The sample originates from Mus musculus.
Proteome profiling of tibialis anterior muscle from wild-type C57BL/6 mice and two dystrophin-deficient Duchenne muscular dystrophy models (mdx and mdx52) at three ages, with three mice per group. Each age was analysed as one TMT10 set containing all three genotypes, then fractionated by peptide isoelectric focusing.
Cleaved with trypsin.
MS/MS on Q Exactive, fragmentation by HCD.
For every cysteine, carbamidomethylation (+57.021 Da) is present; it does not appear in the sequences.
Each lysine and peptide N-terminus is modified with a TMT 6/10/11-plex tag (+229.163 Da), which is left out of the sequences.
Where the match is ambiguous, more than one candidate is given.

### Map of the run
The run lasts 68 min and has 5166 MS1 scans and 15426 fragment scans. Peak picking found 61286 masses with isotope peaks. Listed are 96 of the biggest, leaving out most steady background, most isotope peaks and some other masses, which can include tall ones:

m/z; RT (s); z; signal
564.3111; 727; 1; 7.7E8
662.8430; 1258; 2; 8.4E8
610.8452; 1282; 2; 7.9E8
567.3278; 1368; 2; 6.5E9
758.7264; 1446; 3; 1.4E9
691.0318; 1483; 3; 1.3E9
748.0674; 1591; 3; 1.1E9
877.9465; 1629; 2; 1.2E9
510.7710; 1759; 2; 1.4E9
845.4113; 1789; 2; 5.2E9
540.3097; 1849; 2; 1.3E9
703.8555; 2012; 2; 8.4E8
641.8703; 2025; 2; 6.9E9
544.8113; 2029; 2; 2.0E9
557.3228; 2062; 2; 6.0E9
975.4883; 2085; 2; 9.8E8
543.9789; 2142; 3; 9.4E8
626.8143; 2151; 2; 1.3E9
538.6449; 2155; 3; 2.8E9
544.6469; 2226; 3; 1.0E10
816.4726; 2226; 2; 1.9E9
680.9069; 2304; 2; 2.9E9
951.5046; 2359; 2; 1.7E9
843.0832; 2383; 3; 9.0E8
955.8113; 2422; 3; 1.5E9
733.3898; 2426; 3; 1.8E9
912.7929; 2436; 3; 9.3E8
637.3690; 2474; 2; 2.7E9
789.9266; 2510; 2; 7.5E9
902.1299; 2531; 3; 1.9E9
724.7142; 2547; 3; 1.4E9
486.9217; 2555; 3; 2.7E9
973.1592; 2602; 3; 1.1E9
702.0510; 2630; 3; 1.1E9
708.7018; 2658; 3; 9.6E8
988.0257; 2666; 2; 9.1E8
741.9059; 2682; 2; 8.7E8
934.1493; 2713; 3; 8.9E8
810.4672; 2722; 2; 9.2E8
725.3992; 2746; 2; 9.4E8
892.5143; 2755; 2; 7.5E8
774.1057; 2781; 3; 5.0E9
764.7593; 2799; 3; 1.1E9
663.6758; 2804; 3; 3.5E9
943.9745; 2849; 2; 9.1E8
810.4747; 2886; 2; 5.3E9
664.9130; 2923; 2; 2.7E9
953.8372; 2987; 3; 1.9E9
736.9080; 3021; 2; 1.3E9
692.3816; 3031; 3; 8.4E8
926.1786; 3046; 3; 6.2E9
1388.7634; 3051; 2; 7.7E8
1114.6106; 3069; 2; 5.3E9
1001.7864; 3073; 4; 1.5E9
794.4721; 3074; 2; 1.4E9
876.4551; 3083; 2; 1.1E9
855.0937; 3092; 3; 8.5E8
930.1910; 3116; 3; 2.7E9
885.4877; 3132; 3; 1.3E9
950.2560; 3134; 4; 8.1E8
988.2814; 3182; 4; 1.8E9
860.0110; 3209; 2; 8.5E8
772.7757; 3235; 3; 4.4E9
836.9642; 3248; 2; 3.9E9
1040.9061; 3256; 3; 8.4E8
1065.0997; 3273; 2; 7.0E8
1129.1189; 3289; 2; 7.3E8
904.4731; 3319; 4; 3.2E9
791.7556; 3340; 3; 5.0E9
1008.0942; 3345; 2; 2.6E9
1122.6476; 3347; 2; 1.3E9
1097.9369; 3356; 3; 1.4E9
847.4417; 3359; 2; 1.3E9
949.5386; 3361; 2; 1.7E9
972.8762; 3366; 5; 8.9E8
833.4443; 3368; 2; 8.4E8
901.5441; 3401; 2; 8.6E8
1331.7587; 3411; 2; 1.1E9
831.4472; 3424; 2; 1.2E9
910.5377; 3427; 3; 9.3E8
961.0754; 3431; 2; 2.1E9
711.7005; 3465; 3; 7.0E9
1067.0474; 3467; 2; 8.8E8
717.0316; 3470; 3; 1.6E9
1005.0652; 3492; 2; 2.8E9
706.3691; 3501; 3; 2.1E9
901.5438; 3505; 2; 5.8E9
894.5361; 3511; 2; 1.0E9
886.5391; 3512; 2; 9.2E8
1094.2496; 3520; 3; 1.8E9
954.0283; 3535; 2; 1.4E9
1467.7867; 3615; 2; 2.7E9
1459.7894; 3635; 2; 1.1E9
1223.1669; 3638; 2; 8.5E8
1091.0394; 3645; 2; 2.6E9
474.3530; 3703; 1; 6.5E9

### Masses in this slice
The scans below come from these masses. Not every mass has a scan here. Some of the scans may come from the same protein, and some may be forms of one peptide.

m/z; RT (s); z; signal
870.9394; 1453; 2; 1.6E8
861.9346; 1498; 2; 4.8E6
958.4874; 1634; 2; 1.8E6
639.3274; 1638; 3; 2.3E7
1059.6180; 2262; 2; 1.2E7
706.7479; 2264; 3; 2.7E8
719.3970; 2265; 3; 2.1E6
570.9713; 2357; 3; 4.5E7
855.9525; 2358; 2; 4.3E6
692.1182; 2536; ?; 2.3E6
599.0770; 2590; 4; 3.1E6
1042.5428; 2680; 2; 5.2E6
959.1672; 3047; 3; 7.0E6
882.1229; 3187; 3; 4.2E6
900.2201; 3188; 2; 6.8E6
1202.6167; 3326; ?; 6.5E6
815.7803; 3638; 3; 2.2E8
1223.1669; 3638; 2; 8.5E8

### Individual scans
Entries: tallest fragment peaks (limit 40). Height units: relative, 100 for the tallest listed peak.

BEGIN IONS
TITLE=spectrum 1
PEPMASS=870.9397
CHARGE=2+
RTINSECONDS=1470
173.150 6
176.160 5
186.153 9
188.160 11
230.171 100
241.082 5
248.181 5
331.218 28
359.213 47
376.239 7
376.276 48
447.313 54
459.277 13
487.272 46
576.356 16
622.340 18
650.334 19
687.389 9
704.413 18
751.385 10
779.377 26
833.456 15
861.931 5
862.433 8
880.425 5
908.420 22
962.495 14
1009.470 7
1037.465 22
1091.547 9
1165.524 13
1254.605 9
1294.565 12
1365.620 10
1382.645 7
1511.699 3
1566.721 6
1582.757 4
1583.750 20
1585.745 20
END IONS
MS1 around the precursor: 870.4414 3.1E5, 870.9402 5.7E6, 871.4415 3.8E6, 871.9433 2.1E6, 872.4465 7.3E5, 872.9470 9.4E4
Plausible peptides:
- EQYEEEQEAK (very high)
Explained peaks: 230.171 [intact tag], 331.218 [a1], 359.213 [b1], 376.276 [y1], 447.313 [y2], 459.277 [a2], 487.272 [b2], 576.356 [y3], 622.340 [a3], 650.334 [b3], 687.389 [y4-NH3], 704.413 [y4], 751.385 [a4], 779.377 [b4], 833.456 [y5], 861.931 [parent-H2O++], 862.433 [parent-NH3++], 880.425 [a5], 908.420 [b5], 962.495 [y6], 1009.470 [a6], 1037.465 [b6], 1091.547 [y7], 1165.524 [b7], 1254.605 [y8], 1294.565 [b8]

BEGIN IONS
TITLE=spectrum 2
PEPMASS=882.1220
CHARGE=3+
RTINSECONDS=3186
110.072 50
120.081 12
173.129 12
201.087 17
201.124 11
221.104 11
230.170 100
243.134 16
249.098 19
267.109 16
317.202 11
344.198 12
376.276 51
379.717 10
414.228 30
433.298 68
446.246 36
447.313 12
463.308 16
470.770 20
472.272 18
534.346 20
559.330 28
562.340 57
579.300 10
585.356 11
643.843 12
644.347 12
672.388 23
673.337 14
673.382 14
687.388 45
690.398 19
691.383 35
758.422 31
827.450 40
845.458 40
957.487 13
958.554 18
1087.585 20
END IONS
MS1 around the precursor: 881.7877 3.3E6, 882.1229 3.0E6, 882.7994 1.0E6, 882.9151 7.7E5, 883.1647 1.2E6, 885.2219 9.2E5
Plausible peptides:
- SELQASLEEAEASLEHEEGK (very high)
Explained peaks: 110.072 [imm(H)], 173.129 [SL-CO internal], 201.087 [EA internal], 201.124 [SL internal], 230.170 [intact tag], 243.134 [EL internal], 249.098 [EH-H2O internal], 267.109 [EH internal], 317.202 [b1], 376.276 [y1], 433.298 [y2], 446.246 [b2], 559.330 [b3], 562.340 [y3], 579.300 [y8++], 687.388 [b4], 691.383 [y4], 758.422 [b5], 827.450 [b6-H2O], 845.458 [b6], 957.487 [y6], 1087.585 [b8]

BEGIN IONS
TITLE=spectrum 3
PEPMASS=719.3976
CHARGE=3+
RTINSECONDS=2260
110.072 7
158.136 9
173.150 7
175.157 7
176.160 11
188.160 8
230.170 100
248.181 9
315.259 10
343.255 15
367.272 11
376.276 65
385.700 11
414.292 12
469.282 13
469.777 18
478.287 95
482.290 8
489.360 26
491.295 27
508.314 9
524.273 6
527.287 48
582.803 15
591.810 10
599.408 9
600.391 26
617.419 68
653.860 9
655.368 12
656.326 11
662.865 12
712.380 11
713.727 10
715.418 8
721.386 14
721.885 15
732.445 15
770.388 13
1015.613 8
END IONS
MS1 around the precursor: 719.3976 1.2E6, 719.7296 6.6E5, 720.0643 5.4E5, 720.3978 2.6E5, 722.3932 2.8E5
Plausible peptides: no peptide assigned

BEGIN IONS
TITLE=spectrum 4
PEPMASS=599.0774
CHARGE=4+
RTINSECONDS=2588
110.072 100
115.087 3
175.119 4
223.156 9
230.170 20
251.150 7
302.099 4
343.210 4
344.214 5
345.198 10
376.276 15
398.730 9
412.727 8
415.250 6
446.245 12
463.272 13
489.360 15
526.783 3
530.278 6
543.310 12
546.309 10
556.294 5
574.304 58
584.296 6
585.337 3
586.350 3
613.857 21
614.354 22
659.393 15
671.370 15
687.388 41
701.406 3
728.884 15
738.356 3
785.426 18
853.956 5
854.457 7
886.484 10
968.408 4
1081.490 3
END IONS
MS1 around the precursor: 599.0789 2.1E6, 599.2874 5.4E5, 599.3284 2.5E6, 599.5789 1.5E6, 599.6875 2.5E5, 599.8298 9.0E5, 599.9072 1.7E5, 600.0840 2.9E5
Plausible peptides:
- DTQLHLDDALRGQDD[Dehydrated]LK (low)
- DTQLHLDDALRGQD[Dehydrated]DLK (low)
The site of the modification is ambiguous.
Explained peaks (first sequence): 110.072 [imm(H)], 223.156 [LH-CO internal], 230.170 [intact tag], 251.150 [LH internal], 302.099 [DDA internal], 345.198 [b1], 376.276 [y1], 412.727 [b5++], 446.245 [b2], 489.360 [y2], 526.783 [b7++], 546.309 [a3], 556.294 [b3-H2O], 574.304 [b3], 584.296 [b8++], 613.857 [y9++], 614.354 [y9++ 13C], 659.393 [a4], 671.370 [y10++], 687.388 [b4], 701.406 [y4], 728.884 [y11++], 785.426 [y12++], 853.956 [y13++], 854.457 [y13++ 13C], 886.484 [y6]

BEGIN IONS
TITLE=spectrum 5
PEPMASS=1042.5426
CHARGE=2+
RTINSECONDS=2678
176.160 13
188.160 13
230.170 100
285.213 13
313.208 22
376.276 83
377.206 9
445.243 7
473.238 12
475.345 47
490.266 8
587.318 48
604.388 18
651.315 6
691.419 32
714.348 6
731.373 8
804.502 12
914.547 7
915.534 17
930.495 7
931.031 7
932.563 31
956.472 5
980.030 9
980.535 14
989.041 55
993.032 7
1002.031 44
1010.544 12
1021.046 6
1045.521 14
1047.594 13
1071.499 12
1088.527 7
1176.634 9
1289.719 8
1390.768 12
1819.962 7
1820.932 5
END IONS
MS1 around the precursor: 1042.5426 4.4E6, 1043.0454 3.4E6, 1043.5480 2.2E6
Plausible peptides:
- M[Oxidation]CRTLEDQLSEVK isolated at M+1 (high)
Explained peaks: 230.170 [intact tag], 376.276 [y1], 377.206 [b1], 473.238 [b2-CH4SO], 475.345 [y2], 604.388 [y3], 691.419 [y4], 804.502 [y5], 914.547 [y6-H2O], 915.534 [y6-NH3], 932.563 [y6], 1047.594 [y7], 1176.634 [y8], 1289.719 [y9], 1390.768 [y10]

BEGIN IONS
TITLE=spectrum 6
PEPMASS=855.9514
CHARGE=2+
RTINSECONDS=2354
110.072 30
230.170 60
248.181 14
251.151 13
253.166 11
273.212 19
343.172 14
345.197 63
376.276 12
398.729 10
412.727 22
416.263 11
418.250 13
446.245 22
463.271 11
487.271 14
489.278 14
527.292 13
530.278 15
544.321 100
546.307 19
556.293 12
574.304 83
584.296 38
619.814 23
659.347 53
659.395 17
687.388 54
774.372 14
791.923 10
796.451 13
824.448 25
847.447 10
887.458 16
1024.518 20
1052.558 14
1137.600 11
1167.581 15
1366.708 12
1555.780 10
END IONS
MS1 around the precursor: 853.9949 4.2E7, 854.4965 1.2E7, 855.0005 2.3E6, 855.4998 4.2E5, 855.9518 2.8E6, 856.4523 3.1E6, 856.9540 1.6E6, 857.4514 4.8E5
Plausible peptides:
- DTQLHLDDALRGQ (very high)
Explained peaks: 110.072 [imm(H)], 230.170 [intact tag], 251.151 [LH internal], 343.172 [y3-NH3], 345.197 [b1], 418.250 [a2], 446.245 [b2], 527.292 [y5-NH3], 544.321 [y5], 546.307 [a3], 556.293 [b3-H2O], 574.304 [b3], 584.296 [b8++], 619.814 [b9++], 659.347 [y6], 659.395 [a4], 687.388 [b4], 774.372 [y7], 796.451 [a5], 824.448 [b5], 847.447 [parent-NH3++], 887.458 [y8], 1024.518 [y9], 1052.558 [b7], 1137.600 [y10], 1167.581 [b8], 1366.708 [y12]

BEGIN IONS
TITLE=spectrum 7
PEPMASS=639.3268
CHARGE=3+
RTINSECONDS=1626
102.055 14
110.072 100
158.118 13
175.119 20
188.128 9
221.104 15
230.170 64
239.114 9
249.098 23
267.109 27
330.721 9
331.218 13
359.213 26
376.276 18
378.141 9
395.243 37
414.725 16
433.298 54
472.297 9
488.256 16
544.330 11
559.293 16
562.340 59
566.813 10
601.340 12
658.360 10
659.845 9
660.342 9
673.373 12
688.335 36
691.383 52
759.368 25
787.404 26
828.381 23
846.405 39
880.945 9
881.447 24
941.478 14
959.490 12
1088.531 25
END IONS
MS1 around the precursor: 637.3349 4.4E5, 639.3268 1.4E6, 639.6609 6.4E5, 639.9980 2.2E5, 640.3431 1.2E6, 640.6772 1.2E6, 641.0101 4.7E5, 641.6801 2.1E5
Relative to scan 2, the neutral mass is about 728.39 Da lighter. Shared peaks include scan 2's y1, y2, y3 and y4.
Plausible peptides:
- EEAEASLEHEEGK (very high)
Explained peaks: 102.055 [imm(E)], 110.072 [imm(H)], 230.170 [intact tag], 239.114 [EH-CO internal], 249.098 [EH-H2O internal], 267.109 [EH internal], 331.218 [a1], 359.213 [b1], 376.276 [y1], 414.725 [y5++], 433.298 [y2], 488.256 [b2], 544.330 [y3-H2O], 559.293 [b3], 562.340 [y3], 660.342 [a4], 673.373 [y4-H2O], 688.335 [b4], 691.383 [y4], 759.368 [b5], 846.405 [b6], 941.478 [b7-H2O], 959.490 [b7], 1088.531 [b8]

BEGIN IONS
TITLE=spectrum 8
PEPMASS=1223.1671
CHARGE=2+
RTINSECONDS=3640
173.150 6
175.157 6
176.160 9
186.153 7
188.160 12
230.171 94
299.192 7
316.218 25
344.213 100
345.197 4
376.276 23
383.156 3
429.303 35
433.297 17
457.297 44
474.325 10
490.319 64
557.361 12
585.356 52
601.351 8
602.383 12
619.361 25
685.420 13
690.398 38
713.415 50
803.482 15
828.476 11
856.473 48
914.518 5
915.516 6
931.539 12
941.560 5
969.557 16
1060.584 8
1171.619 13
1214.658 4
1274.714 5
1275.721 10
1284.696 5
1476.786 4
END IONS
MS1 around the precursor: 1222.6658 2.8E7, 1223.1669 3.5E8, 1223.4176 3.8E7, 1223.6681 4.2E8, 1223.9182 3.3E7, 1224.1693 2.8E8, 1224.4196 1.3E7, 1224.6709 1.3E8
Plausible peptides:
- NLQQE[Methyl]ISDLTEQIAEGGK (high)
Explained peaks: 230.171 [intact tag], 316.218 [a1], 344.213 [b1], 376.276 [y1], 429.303 [a2], 433.297 [y2], 457.297 [b2], 490.319 [y3], 557.361 [a3], 585.356 [b3], 601.351 [y4-H2O], 619.361 [y4], 685.420 [a4], 690.398 [y5], 713.415 [b4], 803.482 [y6], 828.476 [a5], 856.473 [b5], 914.518 [y7-NH3], 915.516 [y7-NH3 13C], 931.539 [y7], 941.560 [a6], 969.557 [b6], 1060.584 [y8], 1171.619 [b8], 1214.658 [parent-NH3++], 1274.714 [y10], 1284.696 [b9], 1476.786 [y12]

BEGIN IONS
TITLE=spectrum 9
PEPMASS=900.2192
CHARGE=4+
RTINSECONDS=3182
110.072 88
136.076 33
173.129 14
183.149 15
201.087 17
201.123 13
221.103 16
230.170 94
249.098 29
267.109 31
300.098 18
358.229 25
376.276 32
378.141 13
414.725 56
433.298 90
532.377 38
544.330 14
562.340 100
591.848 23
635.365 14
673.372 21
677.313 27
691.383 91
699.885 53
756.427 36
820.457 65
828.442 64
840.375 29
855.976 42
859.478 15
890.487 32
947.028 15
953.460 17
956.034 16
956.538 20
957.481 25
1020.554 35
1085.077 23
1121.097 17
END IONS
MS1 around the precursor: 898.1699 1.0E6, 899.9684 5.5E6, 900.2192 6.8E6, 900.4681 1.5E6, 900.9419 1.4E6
Plausible peptides:
- QIDQ[Ammonia-loss]EKSELQASLEEAEASLEHEEGK (very low)
- QIDQEKSELQ[Ammonia-loss]ASLEEAEASLEHEEGK (very low)
The site of the modification is ambiguous.
Explained peaks (first sequence): 110.072 [imm(H)], 173.129 [SL-CO internal], 201.087 [EA internal], 201.123 [SL internal], 230.170 [intact tag], 249.098 [EH-H2O internal], 267.109 [EH internal], 358.229 [b1], 376.276 [y1], 414.725 [y5++], 433.298 [y2], 544.330 [y3-H2O], 562.340 [y3], 673.372 [y4-H2O], 691.383 [y4], 828.442 [y5], 957.481 [y6], 1121.097 [b16++]

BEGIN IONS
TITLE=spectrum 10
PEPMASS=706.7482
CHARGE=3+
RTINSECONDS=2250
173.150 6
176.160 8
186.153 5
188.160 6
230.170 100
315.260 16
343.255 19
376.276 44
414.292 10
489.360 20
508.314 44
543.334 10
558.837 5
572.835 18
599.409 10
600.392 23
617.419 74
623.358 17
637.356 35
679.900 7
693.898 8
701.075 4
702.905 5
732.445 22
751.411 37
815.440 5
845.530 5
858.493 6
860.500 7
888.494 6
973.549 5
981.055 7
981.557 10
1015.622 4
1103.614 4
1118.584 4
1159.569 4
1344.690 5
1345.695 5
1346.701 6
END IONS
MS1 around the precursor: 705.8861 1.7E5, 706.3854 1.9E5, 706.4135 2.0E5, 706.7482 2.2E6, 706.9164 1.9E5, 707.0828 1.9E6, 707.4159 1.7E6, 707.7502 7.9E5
Plausible peptides:
- IAEKDEEIDQLK (very high)
Explained peaks: 230.170 [intact tag], 315.260 [a1], 343.255 [b1], 376.276 [y1], 414.292 [b2], 489.360 [y2], 508.314 [b5++], 543.334 [b3], 572.835 [b6++], 599.409 [y3-H2O], 600.392 [y3-NH3], 617.419 [y3], 637.356 [b7++], 693.898 [b8++], 701.075 [parent-NH3+++], 732.445 [y4], 751.411 [b9++], 815.440 [b10++], 845.530 [y5], 888.494 [y11++], 1015.622 [b5], 1103.614 [y7]

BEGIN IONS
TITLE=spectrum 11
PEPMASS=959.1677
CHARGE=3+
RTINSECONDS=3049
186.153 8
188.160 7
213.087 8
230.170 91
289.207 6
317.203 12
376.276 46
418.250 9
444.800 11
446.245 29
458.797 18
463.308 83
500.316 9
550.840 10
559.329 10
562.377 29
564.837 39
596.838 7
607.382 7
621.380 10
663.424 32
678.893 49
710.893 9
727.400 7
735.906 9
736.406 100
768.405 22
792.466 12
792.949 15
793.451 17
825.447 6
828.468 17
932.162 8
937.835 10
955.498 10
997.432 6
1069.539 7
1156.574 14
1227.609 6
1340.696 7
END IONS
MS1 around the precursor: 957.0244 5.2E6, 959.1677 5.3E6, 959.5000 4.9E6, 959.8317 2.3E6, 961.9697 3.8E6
Plausible peptides:
- SELKM[Oxidation]EIDDLASNM[Dioxidation]ETVSK (high)
Explained peaks: 230.170 [intact tag], 289.207 [a1], 317.203 [b1], 376.276 [y1], 418.250 [a2], 446.245 [b2], 458.797 [b4++], 463.308 [y2], 559.329 [b3], 562.377 [y3], 596.838 [b6++], 663.424 [y4], 710.893 [b8++], 768.405 [b9++], 792.466 [y5], 937.835 [parent-CH4SO+++], 955.498 [y6], 1069.539 [y7], 1156.574 [y8], 1227.609 [y9], 1340.696 [y10]

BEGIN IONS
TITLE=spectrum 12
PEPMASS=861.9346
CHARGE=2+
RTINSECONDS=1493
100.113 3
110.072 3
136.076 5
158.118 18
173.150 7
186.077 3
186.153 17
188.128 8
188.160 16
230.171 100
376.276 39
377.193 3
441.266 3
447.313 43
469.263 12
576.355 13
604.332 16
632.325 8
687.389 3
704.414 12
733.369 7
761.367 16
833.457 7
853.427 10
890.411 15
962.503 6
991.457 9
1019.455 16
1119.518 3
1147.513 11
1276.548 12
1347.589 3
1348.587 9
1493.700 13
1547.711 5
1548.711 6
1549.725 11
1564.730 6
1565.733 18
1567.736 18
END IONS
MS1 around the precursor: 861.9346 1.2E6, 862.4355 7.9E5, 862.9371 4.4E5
Relative to scan 1, the neutral mass is about 18.01 Da lighter. Recurring here: scan 1's y1, y2, y3, y4, y5 and y6. Shifted by that mass: that scan's b2 to 469.263, b3 to 632.325, b4 to 761.367, b5 to 890.411, b6 to 1019.455.
Plausible peptides:
- E[Dehydrated]QYEEEQEAK (high)
Explained peaks: 136.076 [imm(Y)], 230.171 [intact tag], 376.276 [y1], 441.266 [a2], 447.313 [y2], 469.263 [b2], 576.355 [y3], 604.332 [a3], 632.325 [b3], 687.389 [y4-NH3], 704.414 [y4], 733.369 [a4], 761.367 [b4], 833.457 [y5], 853.427 [parent-NH3++], 890.411 [b5], 962.503 [y6], 991.457 [a6], 1019.455 [b6], 1119.518 [a7], 1147.513 [b7], 1276.548 [b8], 1347.589 [b9]

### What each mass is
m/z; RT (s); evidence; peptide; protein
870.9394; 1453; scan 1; EQYEEEQEAK; Myh4 (or a close relative)
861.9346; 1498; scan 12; E[Dehydrated]QYEEEQEAK; Myh4 (or a close relative)
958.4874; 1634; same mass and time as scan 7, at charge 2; EEAEASLEHEEGK; Myh4 (or a close relative)
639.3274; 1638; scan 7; EEAEASLEHEEGK; Myh4 (or a close relative)
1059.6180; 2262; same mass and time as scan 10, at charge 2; IAEKDEEIDQLK; Myh4 (or a close relative)
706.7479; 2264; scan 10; IAEKDEEIDQLK; Myh4 (or a close relative)
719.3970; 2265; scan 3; unlabelled; -
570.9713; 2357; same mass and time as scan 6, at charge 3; DTQLHLDDALRGQ; Myh4 (or a close relative)
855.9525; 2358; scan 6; DTQLHLDDALRGQ; Myh4 (or a close relative)
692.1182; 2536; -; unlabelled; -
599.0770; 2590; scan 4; DTQLHLDDALRGQDD[Dehydrated]LK (site uncertain); Myh4
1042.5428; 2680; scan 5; M[Oxidation]CRTLEDQLSEVK isolated at M+1; Myh4
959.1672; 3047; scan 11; SELKM[Oxidation]EIDDLASNM[Dioxidation]ETVSK; Myh4
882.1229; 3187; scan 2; SELQASLEEAEASLEHEEGK; Myh4
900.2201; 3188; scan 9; QIDQ[Ammonia-loss]EKSELQASLEEAEASLEHEEGK (only a guess); Myh4, if the peptide is right
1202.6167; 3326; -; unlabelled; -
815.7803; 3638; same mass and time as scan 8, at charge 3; NLQQE[Methyl]ISDLTEQIAEGGK; Myh4 (or a close relative)
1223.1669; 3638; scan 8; NLQQE[Methyl]ISDLTEQIAEGGK; Myh4 (or a close relative)

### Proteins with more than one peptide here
- Scans 1, 2, 4, 5, 6, 7, 8, 10, 11 and 12: 9 peptides of Myosin-4 (Myh4, Q5SX39). These scans cover residues 1226-1244, 1252-1264, 1349-1358, 1508-1525, 1542-1561, 1580-1591 and 1656-1672 of its 1939 residues. 5 of the peptides could also come from a close relative. Scan 9 may belong here too.